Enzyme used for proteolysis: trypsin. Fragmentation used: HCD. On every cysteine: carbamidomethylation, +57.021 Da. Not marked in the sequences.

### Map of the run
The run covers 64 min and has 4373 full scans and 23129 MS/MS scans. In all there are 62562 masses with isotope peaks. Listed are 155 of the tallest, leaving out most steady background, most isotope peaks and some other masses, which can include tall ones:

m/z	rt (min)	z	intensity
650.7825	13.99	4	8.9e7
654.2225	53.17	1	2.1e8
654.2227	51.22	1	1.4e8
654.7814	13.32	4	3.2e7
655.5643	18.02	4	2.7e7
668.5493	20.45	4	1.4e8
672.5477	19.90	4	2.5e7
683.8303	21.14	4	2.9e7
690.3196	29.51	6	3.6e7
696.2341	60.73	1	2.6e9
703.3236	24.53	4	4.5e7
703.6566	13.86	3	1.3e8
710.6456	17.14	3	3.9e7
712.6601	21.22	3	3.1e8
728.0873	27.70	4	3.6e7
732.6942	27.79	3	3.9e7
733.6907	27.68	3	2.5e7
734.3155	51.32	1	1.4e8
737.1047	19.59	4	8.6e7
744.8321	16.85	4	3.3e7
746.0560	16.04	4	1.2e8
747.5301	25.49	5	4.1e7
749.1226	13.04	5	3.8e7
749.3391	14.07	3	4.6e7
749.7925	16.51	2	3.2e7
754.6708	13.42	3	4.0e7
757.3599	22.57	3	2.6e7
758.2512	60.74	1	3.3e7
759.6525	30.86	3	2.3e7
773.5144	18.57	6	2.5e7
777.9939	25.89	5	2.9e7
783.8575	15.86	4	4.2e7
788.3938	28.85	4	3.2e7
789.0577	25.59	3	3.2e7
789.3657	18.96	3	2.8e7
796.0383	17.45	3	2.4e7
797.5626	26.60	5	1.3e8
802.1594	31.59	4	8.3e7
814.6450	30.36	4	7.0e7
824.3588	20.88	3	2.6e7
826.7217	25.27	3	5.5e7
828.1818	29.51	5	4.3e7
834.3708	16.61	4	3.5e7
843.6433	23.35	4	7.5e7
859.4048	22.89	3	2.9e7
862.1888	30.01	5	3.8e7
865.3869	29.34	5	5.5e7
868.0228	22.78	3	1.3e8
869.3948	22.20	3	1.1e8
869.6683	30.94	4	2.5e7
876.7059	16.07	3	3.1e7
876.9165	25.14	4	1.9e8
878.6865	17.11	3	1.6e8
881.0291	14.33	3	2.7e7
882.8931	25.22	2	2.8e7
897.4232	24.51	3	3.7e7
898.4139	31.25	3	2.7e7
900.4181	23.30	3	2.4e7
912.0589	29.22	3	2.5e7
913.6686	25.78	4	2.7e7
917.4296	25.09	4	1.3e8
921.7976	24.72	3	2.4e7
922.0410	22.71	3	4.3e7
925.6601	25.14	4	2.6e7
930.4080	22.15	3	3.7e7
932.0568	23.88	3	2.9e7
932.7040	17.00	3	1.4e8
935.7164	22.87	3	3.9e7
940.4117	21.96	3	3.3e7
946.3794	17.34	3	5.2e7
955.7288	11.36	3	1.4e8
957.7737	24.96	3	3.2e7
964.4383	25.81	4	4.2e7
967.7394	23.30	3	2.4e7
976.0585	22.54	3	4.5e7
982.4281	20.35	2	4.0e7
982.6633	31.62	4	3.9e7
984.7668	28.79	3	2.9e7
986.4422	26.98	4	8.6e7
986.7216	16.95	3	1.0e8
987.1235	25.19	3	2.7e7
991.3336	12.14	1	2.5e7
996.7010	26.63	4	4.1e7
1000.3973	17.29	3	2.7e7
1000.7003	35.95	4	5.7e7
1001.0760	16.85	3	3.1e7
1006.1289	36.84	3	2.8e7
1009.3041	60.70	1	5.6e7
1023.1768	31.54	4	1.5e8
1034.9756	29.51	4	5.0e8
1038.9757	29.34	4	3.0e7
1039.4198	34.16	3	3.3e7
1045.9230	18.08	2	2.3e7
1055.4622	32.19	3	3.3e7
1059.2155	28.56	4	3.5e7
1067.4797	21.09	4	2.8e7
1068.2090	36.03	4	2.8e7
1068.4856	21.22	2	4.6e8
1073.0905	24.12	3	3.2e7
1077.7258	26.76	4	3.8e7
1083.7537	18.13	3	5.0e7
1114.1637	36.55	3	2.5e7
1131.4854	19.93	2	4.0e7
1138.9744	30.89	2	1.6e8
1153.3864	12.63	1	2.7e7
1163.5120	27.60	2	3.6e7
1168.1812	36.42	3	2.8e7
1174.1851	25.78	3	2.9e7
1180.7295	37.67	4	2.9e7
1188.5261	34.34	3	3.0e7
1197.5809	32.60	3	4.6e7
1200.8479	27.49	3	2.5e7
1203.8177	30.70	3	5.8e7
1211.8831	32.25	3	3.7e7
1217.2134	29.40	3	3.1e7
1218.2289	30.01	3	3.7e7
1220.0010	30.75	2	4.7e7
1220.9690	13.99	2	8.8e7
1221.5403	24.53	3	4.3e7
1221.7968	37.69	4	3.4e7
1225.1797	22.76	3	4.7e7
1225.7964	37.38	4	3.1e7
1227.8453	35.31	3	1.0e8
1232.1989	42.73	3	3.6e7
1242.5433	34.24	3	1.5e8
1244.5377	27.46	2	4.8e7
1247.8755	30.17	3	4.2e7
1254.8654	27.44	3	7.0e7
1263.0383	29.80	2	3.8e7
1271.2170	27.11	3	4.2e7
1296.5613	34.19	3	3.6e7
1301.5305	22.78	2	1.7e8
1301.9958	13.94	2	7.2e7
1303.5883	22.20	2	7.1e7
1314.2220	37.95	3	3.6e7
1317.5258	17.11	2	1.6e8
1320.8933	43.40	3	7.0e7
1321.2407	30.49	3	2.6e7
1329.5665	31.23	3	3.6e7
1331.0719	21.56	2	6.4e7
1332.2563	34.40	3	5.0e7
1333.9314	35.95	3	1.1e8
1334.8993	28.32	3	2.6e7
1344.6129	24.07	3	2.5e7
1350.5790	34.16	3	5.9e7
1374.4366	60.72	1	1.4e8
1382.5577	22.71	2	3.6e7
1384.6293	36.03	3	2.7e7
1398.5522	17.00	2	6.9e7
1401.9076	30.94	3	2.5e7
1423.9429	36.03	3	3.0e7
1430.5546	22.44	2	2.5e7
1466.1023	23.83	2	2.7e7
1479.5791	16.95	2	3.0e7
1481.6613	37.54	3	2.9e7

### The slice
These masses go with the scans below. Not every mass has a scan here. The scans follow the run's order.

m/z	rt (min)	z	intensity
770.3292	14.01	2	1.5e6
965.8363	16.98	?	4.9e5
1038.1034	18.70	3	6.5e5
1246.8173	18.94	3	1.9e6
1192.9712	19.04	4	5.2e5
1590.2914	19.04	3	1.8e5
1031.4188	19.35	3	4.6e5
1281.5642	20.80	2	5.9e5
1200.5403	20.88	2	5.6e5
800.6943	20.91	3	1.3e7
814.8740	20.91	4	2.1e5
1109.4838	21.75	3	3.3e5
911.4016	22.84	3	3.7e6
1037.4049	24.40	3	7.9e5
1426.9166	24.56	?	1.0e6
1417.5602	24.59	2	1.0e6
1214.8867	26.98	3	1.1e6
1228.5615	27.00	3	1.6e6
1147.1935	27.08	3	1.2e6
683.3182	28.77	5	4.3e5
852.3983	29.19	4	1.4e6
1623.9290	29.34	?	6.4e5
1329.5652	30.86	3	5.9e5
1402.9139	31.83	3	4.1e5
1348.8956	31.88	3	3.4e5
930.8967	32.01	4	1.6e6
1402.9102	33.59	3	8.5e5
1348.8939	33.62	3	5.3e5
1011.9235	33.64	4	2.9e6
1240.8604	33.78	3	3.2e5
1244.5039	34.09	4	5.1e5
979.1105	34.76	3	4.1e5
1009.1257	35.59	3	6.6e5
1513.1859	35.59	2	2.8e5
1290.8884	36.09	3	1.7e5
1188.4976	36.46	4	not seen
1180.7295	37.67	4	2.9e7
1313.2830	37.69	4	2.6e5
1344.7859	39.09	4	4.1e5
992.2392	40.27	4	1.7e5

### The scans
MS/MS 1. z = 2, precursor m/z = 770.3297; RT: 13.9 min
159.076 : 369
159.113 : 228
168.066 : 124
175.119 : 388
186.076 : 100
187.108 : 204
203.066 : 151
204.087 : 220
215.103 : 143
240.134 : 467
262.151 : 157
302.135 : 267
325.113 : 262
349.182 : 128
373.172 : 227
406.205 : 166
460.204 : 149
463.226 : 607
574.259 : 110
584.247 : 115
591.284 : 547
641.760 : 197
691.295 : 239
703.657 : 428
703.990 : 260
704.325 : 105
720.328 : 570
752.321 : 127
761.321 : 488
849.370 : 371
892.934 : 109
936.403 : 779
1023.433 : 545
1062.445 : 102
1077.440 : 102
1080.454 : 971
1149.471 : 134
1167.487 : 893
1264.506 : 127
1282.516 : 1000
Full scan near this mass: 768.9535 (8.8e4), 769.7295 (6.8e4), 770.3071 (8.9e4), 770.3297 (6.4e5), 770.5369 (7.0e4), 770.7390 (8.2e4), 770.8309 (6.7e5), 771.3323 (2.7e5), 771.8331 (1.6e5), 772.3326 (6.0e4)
Candidate peptides:
* ASVDSGSSEEQGGSSR	confident
Marked peaks: y1 175.119; y2 262.151; y3 349.182; y4 406.205; y5 463.226; y6 591.284; y7 720.328; y8 849.370; y9 936.403; y10 1023.433; y11 1080.454; y12 1167.487; y12 2+ 584.247; y13 1282.516; y13 2+ 641.760; b2 159.076; b4 373.172; b5 460.204; b8 691.295; b11 1077.440; y6-NH3 574.259; y11-H2O 1062.445; y12-H2O 1149.471; y13-H2O 1264.506; b3-H2O 240.134; prec-H2O 2+ 761.321; SV-CO internal 159.113; SV internal 187.108; DS internal 203.066; VD internal 215.103; SVD internal 302.135

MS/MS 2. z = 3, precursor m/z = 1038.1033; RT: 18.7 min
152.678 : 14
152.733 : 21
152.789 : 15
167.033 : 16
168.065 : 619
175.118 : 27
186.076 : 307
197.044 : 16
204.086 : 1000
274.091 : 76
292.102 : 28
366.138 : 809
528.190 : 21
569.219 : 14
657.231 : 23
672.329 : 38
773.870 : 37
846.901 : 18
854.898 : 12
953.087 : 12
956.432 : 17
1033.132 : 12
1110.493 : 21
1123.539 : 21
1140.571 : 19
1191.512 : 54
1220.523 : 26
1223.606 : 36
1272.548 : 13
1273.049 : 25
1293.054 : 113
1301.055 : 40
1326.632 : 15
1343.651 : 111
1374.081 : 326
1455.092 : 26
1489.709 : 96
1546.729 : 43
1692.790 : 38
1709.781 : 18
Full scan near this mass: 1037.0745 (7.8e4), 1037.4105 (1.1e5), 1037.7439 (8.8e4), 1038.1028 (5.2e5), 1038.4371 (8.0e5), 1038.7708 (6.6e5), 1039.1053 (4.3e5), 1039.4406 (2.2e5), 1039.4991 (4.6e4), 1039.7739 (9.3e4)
Candidate peptides: no reliable match

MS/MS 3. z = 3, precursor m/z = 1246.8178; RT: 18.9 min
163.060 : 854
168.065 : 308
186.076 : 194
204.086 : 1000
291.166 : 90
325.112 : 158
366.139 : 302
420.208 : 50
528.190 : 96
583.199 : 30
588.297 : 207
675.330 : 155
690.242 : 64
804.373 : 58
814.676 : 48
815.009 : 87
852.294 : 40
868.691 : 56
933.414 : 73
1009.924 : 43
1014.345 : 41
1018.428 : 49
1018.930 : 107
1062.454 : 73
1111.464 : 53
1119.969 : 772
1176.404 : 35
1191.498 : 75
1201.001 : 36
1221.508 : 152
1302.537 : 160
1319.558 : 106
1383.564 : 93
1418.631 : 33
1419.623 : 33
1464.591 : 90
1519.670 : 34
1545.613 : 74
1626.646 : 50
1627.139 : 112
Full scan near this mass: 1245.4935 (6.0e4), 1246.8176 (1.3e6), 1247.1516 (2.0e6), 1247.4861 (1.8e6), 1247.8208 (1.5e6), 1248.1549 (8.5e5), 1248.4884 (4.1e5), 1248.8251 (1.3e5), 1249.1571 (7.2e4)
Candidate peptides:
* EN[Glycan:HexNAc2Hex8]GTDTVQEEEESPAEGSK	fairly confident
Marked peaks: y3 291.166; y4 420.208; y6 588.297; y7 675.330; y8 804.373; y9 933.414; y10 1062.454; y11 1191.498; y12 1319.558; y13 1418.631; y14 1519.670; b14 1545.613; y12-NH3 1302.537; ox HexNAc-2H2O 168.065; ox HexNAc-H2O 186.076; ox HexNAc 204.086; ox HexHexNAc 366.139; ox Hex2HexNAc 528.190; Y2 3+ 814.676; Y3 3+ 868.691; Y0 2+ 1018.428; Y1 2+ 1119.969; Y2 2+ 1221.508; Y4 2+ 1383.564; Y5 2+ 1464.591; Y2 3+ 13C 815.009; Y0 2+ 13C 1018.930; y13 13C 1419.623

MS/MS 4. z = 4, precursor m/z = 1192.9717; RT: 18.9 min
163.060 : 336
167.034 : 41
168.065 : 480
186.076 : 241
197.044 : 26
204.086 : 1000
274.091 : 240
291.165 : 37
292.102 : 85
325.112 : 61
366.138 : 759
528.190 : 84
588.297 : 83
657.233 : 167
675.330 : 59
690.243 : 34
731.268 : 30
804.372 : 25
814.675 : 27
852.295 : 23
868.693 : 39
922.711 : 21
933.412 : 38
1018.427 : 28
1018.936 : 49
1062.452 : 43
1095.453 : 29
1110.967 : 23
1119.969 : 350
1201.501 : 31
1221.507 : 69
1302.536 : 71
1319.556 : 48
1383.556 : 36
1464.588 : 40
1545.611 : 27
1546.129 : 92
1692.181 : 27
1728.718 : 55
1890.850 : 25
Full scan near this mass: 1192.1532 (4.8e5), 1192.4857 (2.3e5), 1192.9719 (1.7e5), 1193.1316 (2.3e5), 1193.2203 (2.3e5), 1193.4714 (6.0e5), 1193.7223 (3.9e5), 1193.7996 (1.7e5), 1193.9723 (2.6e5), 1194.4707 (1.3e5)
Candidate peptides:
* ENGTDTVQEEEESPAEGSK, glycosylated (about 2733 Da of glycan, composition uncertain)	fairly confident
Marked peaks: y3 291.165; y6 588.297; y7 675.330; y8 804.372; y9 933.412; y10 1062.452; y12 1319.556; b14 1545.611; y12-NH3 1302.536; ox HexNAc-2H2O 168.065; ox HexNAc-H2O 186.076; ox HexNAc 204.086; ox NeuAc-H2O 274.091; ox NeuAc 292.102; ox HexHexNAc 366.138; ox Hex2HexNAc 528.190; ox HexHexNAcNeuAc 657.233; Y2 3+ 814.675; Y3 3+ 868.693; Y4 3+ 922.711; Y0 2+ 1018.427; Y1 2+ 1119.969; Y2 2+ 1221.507; Y4 2+ 1383.556; Y5 2+ 1464.588; Y0 2+ 13C 1018.936

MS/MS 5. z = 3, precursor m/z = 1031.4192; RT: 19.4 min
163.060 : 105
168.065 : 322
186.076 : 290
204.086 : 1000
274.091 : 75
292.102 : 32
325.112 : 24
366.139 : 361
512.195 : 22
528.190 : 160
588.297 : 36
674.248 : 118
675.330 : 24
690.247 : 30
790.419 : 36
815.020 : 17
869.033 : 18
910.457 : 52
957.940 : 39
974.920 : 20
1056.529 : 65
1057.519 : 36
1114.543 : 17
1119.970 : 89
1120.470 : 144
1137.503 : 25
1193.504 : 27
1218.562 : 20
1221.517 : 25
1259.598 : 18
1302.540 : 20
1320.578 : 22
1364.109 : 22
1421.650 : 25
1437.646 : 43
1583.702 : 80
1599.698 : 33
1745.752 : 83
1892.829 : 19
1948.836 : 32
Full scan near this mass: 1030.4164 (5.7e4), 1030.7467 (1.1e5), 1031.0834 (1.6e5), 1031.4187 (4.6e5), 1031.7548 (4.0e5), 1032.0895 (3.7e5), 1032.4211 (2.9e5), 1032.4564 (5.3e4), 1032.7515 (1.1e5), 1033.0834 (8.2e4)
Candidate peptides: unassigned

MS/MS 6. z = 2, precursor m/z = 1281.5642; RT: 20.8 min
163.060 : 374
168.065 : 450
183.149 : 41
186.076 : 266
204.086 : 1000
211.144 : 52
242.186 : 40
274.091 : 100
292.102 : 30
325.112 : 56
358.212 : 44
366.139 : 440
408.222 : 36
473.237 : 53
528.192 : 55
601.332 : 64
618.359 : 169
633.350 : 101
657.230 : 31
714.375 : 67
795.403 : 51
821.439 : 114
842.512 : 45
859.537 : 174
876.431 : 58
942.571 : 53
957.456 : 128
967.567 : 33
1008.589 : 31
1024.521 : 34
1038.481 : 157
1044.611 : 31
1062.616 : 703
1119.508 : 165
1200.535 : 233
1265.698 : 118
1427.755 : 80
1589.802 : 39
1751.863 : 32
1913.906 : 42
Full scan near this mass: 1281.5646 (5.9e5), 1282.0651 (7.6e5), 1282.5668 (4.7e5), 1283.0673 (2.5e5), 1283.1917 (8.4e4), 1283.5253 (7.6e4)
Candidate peptides:
* LKPLFNK with an N-glycan of about 1703 Da, composition not settled	fairly confident
Marked peaks: y3 408.222; y5 618.359; b2 242.186; y5-NH3 601.332; ox HexNAc-2H2O 168.065; ox HexNAc-H2O 186.076; ox HexNAc 204.086; ox HexHexNAc 366.139; ox Hex2HexNAc 528.192; Y2 2+ 633.350; Y3 2+ 714.375; Y4 2+ 795.403; Y0 859.537; Y5 2+ 876.431; Y1 1062.616; Y2 1265.698; Y3 1427.755; Y4 1589.802; Y5 1751.863; PL-CO internal 183.149; PL internal 211.144; PLF internal 358.212

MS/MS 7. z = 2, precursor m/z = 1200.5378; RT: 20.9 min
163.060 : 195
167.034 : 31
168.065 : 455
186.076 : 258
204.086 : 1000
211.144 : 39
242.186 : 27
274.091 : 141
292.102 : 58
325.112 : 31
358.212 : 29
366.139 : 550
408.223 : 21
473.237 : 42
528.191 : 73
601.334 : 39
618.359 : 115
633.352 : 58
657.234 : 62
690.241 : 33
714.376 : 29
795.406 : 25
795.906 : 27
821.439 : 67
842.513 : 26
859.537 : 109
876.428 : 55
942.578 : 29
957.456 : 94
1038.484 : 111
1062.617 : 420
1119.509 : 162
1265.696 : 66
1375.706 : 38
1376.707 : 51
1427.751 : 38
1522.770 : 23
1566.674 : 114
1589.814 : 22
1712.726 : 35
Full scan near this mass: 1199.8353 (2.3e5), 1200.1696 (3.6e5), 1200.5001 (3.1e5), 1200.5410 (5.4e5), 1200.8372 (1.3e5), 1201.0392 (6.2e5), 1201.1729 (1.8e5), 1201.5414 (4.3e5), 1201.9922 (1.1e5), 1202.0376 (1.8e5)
Candidate peptides:
* LKPLFNK, glycosylated (about 1541 Da of glycan, composition uncertain)	fairly confident
Marked peaks: y3 408.223; y5 618.359; b2 242.186; y5-NH3 601.334; ox HexNAc-2H2O 168.065; ox HexNAc-H2O 186.076; ox HexNAc 204.086; ox HexHexNAc 366.139; ox Hex2HexNAc 528.191; Y2 2+ 633.352; Y3 2+ 714.376; Y4 2+ 795.406; Y0 859.537; Y5 2+ 876.428; Y1 1062.617; Y2 1265.696; Y3 1427.751; Y4 1589.814; PL internal 211.144; PLF internal 358.212; Y4 2+ 13C 795.906

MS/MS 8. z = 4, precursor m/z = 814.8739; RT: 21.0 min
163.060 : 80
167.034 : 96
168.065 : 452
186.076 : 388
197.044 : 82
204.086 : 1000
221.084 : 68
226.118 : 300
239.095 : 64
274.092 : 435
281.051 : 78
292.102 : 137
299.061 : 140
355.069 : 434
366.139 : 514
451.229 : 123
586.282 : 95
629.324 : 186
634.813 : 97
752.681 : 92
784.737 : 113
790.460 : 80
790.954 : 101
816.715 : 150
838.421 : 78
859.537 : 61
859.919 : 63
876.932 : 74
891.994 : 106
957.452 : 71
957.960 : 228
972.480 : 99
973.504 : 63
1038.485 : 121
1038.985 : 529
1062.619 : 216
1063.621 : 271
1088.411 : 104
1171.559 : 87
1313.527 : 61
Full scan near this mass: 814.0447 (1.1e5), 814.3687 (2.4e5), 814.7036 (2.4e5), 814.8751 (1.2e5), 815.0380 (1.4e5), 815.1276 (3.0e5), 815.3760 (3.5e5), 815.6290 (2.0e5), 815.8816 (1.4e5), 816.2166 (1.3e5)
Candidate peptides:
* DGGGENTEEAQPQPQPQPQPQAQSQPPSSNK	tentative
Marked peaks: y6 629.324; y9 972.480; y11 1171.559; y11 2+ 586.282; y12 2+ 634.813; y16 2+ 859.919; b11 1088.411; b13 1313.527

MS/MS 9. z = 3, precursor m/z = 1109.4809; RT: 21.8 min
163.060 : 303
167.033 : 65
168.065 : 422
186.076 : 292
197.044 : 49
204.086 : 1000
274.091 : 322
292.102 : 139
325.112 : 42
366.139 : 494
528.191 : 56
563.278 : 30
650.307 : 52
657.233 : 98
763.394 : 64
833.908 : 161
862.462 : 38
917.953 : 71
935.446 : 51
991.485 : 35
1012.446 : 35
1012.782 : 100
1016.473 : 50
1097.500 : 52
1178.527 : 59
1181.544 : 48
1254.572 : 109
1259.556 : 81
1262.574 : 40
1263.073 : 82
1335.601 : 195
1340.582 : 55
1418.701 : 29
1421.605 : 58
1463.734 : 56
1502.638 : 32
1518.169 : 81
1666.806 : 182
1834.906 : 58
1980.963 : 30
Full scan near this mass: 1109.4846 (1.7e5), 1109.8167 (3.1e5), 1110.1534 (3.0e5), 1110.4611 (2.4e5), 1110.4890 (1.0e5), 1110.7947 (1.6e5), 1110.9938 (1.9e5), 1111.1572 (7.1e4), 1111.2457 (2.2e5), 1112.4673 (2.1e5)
Candidate peptides: no peptide assigned

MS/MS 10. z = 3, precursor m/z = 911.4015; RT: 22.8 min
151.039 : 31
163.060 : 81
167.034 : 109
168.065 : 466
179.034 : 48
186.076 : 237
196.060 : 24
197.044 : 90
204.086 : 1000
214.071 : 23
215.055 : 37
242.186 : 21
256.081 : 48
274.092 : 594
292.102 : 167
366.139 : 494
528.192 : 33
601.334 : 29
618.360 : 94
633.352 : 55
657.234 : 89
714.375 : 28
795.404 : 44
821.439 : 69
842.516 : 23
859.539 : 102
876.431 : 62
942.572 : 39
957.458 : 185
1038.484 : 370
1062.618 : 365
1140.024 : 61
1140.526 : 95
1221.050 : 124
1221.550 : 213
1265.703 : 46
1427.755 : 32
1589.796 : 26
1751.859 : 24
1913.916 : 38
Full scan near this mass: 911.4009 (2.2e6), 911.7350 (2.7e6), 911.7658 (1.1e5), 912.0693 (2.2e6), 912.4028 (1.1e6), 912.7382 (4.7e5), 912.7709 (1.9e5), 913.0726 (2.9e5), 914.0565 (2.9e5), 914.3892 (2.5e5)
Candidate peptides: unidentified

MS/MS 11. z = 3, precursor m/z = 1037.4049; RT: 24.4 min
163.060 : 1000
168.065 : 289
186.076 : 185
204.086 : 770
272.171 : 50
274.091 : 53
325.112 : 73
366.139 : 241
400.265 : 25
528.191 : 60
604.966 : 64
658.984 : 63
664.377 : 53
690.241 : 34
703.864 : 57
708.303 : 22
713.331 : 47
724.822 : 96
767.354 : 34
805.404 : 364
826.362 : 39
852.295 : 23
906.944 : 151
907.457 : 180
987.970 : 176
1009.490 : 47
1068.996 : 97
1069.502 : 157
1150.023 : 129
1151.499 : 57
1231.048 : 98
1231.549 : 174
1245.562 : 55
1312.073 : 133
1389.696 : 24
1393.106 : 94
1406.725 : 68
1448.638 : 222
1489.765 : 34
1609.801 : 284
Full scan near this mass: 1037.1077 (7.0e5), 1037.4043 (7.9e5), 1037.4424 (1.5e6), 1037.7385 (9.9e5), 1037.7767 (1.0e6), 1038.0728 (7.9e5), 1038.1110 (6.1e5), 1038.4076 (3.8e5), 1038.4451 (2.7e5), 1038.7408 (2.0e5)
Candidate peptides: unidentified

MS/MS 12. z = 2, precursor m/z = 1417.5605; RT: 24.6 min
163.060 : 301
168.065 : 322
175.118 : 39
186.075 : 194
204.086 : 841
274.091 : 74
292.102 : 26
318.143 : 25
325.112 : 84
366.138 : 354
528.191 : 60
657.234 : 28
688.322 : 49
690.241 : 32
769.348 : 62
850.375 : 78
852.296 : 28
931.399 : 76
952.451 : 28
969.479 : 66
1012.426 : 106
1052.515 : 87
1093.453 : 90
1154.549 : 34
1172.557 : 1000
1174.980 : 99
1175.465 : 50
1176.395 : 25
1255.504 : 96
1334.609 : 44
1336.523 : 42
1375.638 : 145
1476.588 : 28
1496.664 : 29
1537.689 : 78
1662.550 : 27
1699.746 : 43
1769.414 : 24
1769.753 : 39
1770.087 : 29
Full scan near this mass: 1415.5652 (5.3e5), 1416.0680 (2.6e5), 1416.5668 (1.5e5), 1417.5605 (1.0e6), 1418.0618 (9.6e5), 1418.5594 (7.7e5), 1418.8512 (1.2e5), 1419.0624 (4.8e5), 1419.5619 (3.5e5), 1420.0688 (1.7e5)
Candidate peptides: no confident match

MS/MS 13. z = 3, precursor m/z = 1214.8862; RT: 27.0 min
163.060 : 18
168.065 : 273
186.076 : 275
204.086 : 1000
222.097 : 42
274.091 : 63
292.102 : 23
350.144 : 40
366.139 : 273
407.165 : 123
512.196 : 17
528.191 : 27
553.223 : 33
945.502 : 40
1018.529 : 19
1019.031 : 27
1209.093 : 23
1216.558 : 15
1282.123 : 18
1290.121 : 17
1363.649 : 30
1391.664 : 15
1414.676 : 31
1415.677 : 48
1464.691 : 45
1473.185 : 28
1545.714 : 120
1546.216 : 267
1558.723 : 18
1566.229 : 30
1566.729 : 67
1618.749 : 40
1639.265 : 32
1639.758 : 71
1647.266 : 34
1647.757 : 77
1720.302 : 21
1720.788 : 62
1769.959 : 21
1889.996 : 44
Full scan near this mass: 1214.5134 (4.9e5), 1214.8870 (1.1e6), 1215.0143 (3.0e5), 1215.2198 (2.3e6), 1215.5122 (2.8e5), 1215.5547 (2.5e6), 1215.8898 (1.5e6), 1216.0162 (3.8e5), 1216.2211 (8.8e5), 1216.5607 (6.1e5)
Candidate peptides: unassigned

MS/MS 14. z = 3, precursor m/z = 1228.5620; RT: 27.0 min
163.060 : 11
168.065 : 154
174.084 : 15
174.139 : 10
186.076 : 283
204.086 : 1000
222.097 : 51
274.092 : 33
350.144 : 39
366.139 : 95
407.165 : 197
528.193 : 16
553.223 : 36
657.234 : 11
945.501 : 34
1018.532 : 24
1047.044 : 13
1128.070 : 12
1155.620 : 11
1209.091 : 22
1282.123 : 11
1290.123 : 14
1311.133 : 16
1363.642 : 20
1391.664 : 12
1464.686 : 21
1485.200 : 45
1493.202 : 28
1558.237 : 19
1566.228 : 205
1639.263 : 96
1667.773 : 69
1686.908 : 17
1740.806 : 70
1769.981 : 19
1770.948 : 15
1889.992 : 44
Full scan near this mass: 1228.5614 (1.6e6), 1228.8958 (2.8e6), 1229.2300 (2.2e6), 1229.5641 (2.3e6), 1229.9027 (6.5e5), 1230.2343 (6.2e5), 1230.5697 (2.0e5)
Candidate peptides: no confident match

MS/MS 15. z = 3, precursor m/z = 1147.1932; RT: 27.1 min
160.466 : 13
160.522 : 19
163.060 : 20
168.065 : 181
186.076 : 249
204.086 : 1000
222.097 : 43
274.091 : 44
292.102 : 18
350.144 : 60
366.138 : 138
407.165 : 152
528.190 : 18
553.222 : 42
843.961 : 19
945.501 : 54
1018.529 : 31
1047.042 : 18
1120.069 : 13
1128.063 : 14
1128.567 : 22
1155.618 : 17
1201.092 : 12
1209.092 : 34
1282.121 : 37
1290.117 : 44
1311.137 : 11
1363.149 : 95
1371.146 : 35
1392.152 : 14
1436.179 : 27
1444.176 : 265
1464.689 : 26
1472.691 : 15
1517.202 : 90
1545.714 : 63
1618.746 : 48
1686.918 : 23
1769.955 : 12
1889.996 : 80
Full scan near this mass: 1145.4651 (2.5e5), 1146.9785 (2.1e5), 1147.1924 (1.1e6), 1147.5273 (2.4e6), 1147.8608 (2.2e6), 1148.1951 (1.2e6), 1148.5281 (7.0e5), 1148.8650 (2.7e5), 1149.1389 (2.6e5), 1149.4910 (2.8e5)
Candidate peptides: unknown

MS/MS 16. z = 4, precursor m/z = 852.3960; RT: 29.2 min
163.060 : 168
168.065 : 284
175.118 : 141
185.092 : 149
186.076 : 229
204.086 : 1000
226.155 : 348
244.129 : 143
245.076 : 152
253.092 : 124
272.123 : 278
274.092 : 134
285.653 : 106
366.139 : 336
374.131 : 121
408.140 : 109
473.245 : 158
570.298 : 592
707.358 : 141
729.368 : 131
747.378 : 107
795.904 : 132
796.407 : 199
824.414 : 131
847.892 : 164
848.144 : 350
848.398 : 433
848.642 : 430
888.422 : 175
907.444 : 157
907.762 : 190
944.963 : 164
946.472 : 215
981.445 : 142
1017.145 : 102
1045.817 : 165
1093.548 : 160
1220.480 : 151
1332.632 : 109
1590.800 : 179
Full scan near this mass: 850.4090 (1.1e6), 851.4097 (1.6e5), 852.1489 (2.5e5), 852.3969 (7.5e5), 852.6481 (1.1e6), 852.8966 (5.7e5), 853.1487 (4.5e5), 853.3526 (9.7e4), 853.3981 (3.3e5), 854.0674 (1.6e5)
Candidate peptides:
* DEYVHDFEGQPSLSTEGHSIQTIQHPPSNR picked at isotope +1	leaning
* DEYVHDFEGQ[Deamidated]PSLSTEGHSIQTIQHPPSNR	doubtful
Marked peaks for the first candidate: y1 175.118; y4 473.245; y5 570.298; y5 2+ 285.653; y6 707.358; y17 2+ 944.963; y20 2+ 1093.548; y20 3+ 729.368; b2 245.076; b3 408.140; b10 1220.480; prec-NH3 4+ 847.892; prec-NH3 4+ 13C 848.144; prec-NH3 4+ 13C2 848.398; prec-NH3 4+ 13C3 848.642

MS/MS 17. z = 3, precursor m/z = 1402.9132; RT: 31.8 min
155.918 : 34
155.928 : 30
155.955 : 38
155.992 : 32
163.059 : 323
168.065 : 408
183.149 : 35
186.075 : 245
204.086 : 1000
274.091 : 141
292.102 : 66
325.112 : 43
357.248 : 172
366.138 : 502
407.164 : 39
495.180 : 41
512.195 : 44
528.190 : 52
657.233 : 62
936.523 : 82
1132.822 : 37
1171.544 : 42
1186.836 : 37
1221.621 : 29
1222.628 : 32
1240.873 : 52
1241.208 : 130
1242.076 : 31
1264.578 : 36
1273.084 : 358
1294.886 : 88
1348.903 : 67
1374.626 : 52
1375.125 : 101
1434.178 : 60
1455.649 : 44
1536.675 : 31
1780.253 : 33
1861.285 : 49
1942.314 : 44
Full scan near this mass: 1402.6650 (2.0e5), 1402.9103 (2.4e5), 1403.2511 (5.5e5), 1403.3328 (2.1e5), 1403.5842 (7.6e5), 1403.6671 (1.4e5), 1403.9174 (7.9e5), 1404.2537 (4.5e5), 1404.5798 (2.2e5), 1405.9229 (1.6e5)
Candidate peptides: unidentified

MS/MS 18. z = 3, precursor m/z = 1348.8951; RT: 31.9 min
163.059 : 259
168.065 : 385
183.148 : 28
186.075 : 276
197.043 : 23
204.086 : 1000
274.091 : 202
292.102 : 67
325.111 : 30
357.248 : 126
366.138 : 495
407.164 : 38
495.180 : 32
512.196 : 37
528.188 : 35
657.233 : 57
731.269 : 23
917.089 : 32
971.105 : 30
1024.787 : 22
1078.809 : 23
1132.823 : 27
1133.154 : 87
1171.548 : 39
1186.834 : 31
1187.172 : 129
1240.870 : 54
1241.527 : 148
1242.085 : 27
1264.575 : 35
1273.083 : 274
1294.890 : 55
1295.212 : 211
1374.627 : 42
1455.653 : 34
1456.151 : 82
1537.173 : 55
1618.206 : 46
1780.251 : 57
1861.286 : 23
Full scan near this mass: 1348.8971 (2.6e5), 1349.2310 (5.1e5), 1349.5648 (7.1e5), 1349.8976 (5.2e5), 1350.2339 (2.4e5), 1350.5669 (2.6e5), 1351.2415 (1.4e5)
Candidate peptides: unidentified

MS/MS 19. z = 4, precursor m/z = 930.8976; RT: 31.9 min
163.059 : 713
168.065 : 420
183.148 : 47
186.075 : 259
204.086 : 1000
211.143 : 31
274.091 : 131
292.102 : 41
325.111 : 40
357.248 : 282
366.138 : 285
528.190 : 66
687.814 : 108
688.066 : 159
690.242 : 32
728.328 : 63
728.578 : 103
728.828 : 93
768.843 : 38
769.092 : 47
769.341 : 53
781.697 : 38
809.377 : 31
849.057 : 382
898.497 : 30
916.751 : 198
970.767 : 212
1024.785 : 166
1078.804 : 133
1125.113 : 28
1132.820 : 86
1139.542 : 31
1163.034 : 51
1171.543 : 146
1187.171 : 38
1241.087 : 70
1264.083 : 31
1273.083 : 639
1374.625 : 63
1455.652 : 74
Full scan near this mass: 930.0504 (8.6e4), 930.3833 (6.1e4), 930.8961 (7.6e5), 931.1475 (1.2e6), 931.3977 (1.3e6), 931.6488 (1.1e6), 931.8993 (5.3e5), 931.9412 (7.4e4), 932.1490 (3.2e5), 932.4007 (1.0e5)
Candidate peptides: unknown

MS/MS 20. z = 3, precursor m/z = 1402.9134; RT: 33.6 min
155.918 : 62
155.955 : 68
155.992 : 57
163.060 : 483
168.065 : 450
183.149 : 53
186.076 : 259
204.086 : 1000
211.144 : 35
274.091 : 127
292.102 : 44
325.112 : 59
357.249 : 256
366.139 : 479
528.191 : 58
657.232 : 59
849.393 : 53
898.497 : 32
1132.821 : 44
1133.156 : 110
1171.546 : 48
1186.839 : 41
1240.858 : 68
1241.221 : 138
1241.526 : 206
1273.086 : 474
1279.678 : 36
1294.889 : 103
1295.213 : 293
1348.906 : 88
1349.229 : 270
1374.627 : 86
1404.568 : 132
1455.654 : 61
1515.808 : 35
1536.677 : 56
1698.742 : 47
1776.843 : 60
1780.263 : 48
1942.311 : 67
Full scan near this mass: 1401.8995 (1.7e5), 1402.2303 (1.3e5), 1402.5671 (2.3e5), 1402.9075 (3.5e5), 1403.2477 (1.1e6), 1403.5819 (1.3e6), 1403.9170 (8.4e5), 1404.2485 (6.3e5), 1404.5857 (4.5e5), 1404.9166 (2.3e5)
Candidate peptides:
* YGNM[Oxidation]TEDHVMHLLQNADPLK with an N-glycan of about 1865 Da, composition not settled	fairly confident
Marked peaks: y3 357.249; y8 898.497; y11 1279.678; y13 1515.808; ox HexNAc-2H2O 168.065; ox HexNAc-H2O 186.076; ox HexNAc 204.086; ox HexHexNAc 366.139; ox Hex2HexNAc 528.191; Y0 2+ 1171.546; Y1 2+ 1273.086; Y2 2+ 1374.627; Y3 2+ 1455.654; Y4 2+ 1536.677; PL-CO internal 183.149; PL internal 211.144

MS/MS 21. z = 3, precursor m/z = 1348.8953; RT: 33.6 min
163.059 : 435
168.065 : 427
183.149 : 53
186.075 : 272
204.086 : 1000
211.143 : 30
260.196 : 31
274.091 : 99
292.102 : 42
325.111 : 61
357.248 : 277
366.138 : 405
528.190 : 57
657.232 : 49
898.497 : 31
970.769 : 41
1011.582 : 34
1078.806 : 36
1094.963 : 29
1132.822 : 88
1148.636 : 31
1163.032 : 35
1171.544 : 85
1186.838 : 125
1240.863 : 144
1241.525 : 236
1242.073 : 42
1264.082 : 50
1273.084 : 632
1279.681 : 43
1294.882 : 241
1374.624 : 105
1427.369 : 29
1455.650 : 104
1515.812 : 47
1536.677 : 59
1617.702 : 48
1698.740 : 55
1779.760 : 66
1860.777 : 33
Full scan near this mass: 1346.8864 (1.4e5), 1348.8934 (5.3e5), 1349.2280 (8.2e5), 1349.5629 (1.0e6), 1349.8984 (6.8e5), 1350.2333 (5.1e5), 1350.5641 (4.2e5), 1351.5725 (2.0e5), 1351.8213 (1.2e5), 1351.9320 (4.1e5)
Candidate peptides:
* YGNM[Oxidation]TEDHVMHLLQNADPLK with an N-glycan of about 1703 Da, composition not settled	fairly confident
Marked peaks: y2 260.196; y3 357.248; y8 898.497; y9 1011.582; y10 1148.636; y11 1279.681; y13 1515.812; ox HexNAc-2H2O 168.065; ox HexNAc-H2O 186.075; ox HexNAc 204.086; ox HexHexNAc 366.138; ox Hex2HexNAc 528.190; Y3 3+ 970.769; Y5 3+ 1078.806; Y0 2+ 1171.544; Y1 2+ 1273.084; Y2 2+ 1374.624; Y3 2+ 1455.650; Y4 2+ 1536.677; Y5 2+ 1617.702; PL-CO internal 183.149; PL internal 211.143

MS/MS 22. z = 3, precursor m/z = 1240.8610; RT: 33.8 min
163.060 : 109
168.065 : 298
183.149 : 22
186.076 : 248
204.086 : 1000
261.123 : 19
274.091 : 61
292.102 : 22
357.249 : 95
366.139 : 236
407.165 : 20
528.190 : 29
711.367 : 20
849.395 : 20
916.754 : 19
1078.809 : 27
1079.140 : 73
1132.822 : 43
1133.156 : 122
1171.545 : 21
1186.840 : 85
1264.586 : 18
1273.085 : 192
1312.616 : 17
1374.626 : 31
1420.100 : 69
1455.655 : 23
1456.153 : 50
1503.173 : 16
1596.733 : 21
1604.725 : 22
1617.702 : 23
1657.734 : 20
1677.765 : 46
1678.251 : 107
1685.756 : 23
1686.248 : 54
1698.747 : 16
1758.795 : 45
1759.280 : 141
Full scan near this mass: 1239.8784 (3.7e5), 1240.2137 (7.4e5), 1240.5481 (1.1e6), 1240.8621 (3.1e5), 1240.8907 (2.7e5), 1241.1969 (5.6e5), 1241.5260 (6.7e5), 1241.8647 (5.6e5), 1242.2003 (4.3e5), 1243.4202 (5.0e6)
Candidate peptides: no confident match

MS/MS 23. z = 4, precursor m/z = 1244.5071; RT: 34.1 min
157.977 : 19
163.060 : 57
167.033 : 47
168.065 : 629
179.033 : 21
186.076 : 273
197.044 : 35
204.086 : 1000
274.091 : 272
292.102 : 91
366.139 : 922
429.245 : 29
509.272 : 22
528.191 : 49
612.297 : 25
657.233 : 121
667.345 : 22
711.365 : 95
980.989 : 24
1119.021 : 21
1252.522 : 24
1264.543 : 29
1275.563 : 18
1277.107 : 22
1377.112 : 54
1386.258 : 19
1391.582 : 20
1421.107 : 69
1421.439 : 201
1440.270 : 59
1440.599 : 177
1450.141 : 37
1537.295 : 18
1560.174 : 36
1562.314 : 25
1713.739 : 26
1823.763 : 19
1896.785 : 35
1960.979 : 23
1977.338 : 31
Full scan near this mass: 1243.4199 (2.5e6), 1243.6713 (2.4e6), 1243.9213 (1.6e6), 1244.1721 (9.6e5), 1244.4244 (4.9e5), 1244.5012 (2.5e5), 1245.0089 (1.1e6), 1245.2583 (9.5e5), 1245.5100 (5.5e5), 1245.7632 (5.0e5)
Candidate peptides: no peptide assigned

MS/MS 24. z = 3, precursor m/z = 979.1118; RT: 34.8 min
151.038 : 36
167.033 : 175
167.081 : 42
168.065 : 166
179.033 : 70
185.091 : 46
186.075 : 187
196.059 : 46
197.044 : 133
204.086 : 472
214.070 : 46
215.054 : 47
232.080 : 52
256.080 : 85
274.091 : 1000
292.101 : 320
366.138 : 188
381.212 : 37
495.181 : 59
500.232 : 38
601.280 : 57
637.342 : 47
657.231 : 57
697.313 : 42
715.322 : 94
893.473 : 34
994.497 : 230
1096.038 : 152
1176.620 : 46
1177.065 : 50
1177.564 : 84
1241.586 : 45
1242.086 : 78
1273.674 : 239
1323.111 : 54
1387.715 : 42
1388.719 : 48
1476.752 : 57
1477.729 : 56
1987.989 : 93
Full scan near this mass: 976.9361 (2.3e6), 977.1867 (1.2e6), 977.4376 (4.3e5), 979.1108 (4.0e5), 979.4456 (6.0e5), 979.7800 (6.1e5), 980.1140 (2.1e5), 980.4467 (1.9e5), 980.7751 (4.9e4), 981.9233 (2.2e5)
Candidate peptides: none found

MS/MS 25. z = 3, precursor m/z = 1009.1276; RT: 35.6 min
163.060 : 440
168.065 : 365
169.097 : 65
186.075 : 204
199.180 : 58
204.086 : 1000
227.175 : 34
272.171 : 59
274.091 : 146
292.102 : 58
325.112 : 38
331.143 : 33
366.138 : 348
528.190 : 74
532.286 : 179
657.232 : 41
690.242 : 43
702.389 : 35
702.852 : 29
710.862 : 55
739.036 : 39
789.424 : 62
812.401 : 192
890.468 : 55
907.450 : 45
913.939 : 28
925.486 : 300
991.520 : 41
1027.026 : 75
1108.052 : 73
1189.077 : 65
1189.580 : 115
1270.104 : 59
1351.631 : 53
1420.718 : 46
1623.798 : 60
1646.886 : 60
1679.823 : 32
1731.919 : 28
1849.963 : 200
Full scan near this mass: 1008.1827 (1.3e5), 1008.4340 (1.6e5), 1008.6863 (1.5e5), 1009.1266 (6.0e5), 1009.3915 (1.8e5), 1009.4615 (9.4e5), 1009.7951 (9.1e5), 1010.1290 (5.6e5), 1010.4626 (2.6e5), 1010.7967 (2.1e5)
Candidate peptides:
* LLPAFNTTSGLPYPR plus an N-glycan near 1378 Da; its composition is open	fairly confident
Marked peaks: y2 272.171; y4 532.286; y6 702.389; y7 789.424; y8 890.468; y9 991.520; y13 1420.718; y13 2+ 710.862; b2 227.175; a2 199.180; ox HexNAc-2H2O 168.065; ox HexNAc-H2O 186.075; ox HexNAc 204.086; ox HexHexNAc 366.138; ox Hex2HexNAc 528.190; Y3 3+ 739.036; Y1 2+ 925.486; Y2 2+ 1027.026; Y3 2+ 1108.052; Y4 2+ 1189.077; Y5 2+ 1270.104; Y0 1646.886; Y1 1849.963; PA internal 169.097; Y4 2+ 13C 1189.580

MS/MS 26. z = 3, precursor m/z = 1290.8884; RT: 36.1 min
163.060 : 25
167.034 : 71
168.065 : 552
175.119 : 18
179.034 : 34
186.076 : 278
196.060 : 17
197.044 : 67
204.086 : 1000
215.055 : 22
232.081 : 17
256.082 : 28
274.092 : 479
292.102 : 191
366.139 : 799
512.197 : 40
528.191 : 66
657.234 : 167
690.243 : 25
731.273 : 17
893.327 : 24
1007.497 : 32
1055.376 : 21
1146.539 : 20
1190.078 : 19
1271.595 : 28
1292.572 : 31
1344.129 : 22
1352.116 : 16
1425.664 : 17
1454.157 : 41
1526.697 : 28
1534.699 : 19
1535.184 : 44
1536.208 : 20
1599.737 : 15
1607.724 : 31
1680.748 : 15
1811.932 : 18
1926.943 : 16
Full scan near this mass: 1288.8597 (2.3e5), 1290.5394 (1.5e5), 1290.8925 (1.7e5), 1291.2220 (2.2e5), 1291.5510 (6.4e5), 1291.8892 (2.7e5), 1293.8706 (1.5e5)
Candidate peptides: no confident match

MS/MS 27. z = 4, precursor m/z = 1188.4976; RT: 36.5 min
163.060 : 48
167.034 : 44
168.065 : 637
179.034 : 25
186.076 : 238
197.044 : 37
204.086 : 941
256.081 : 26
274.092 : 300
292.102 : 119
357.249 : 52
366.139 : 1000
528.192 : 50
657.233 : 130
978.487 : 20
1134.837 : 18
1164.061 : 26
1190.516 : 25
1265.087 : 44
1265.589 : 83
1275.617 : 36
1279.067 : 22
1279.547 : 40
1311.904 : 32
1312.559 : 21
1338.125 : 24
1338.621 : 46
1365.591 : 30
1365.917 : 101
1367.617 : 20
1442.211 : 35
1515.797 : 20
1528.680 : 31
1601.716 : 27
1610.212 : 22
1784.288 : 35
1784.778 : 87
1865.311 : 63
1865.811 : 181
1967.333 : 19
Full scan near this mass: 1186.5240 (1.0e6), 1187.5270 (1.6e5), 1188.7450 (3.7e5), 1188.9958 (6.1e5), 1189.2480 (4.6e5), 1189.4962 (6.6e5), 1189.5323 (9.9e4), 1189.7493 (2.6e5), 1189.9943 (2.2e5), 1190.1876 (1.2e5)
Candidate peptides: none found

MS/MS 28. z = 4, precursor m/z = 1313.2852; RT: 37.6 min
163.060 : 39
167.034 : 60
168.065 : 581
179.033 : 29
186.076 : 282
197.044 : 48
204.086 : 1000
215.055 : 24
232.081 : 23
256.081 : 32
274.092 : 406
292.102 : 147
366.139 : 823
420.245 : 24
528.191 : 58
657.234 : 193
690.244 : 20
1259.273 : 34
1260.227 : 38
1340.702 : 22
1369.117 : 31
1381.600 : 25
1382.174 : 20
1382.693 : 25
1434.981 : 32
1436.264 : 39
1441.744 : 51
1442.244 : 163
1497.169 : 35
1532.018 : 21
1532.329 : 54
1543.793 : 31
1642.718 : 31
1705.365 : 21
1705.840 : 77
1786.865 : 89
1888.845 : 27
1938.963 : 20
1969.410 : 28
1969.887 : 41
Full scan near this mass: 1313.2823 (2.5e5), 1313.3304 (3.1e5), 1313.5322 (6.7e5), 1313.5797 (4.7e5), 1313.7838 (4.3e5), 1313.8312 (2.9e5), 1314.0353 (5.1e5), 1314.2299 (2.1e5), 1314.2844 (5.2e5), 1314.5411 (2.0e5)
Candidate peptides: none found

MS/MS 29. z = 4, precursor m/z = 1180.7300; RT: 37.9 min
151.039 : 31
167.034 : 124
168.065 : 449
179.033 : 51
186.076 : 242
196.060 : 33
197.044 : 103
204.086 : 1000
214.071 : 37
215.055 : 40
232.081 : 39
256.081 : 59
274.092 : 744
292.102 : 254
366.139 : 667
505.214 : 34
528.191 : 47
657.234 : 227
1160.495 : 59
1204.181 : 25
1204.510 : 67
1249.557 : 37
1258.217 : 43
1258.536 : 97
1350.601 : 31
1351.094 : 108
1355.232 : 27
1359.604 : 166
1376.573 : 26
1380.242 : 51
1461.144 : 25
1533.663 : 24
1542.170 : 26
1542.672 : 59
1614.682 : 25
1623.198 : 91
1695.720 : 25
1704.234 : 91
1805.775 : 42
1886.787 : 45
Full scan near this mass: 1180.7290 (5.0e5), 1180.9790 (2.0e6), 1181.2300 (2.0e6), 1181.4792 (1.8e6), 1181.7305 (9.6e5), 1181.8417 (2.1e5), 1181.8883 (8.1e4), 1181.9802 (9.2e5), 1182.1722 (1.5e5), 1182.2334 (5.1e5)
Candidate peptides: unassigned

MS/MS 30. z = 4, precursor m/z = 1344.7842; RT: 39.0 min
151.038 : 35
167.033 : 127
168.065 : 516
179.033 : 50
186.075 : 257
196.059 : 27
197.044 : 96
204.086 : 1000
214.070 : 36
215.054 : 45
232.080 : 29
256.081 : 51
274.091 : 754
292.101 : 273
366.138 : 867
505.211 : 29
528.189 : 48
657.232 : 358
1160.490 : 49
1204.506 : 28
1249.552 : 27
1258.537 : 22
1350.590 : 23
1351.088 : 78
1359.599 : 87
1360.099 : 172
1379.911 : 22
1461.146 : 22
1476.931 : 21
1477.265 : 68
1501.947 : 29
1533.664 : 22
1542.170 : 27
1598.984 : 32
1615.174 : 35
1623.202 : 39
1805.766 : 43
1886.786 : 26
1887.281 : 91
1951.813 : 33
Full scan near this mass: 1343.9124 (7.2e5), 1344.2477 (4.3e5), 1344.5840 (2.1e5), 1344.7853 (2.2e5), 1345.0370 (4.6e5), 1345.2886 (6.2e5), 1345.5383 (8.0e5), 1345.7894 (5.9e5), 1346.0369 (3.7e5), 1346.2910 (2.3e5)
Candidate peptides: unassigned

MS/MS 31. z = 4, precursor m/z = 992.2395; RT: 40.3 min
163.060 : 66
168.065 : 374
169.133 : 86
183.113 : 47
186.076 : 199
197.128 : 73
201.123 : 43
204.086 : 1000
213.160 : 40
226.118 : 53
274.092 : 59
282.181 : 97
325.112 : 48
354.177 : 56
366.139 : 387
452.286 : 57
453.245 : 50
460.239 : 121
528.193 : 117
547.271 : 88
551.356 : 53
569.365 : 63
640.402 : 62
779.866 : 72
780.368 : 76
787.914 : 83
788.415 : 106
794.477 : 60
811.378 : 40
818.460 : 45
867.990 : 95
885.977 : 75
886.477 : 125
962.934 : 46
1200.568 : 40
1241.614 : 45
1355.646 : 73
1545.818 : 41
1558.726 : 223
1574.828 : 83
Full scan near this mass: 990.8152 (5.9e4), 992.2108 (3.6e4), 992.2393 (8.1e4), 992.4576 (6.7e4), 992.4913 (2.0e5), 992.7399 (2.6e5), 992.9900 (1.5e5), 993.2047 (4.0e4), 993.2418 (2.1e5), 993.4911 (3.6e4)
Candidate peptides: no confident match

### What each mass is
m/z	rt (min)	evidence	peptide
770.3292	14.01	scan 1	ASVDSGSSEEQGGSSR
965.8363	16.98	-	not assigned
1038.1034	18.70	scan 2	not assigned
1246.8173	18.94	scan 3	EN[Glycan:HexNAc2Hex8]GTDTVQEEEESPAEGSK
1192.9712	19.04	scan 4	ENGTDTVQEEEESPAEGSK, glycosylated (about 2733 Da of glycan, composition uncertain)
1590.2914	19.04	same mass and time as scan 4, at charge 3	ENGTDTVQEEEESPAEGSK, glycosylated (about 2733 Da of glycan, composition uncertain)
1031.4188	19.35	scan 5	not assigned
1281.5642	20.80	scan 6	LKPLFNK carrying about 1703 Da of N-glycan of unsettled composition
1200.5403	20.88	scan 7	LKPLFNK plus an N-glycan near 1541 Da; its composition is open
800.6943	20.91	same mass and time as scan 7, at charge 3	LKPLFNK carrying about 1541 Da of N-glycan of unsettled composition
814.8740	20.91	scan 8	DGGGENTEEAQPQPQPQPQPQAQSQPPSSNK (uncertain)
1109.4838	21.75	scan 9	not assigned
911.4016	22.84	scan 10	not assigned
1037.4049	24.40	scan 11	not assigned
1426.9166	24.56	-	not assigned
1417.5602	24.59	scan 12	not assigned
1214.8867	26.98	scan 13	not assigned
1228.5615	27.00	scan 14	not assigned
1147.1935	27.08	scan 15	not assigned
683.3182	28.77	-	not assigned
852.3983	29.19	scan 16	DEYVHDFEGQPSLSTEGHSIQTIQHPPSNR picked at isotope +1 (modification uncertain)
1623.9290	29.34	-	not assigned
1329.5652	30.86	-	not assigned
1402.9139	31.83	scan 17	not assigned
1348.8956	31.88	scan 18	not assigned
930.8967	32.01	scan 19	not assigned
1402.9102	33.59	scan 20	YGNM[Oxidation]TEDHVMHLLQNADPLK plus an N-glycan near 1865 Da; its composition is open
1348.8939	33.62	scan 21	YGNM[Oxidation]TEDHVMHLLQNADPLK carrying about 1703 Da of N-glycan of unsettled composition
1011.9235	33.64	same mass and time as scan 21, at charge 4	YGNM[Oxidation]TEDHVMHLLQNADPLK carrying about 1703 Da of N-glycan of unsettled composition
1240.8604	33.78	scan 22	not assigned
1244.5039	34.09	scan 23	not assigned
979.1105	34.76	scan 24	not assigned
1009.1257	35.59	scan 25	LLPAFNTTSGLPYPR plus an N-glycan near 1378 Da; its composition is open
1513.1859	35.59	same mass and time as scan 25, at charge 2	LLPAFNTTSGLPYPR plus an N-glycan near 1378 Da; its composition is open
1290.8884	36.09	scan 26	not assigned
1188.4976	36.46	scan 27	not assigned
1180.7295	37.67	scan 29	not assigned
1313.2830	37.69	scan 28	not assigned
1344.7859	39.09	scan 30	not assigned
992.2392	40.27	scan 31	not assigned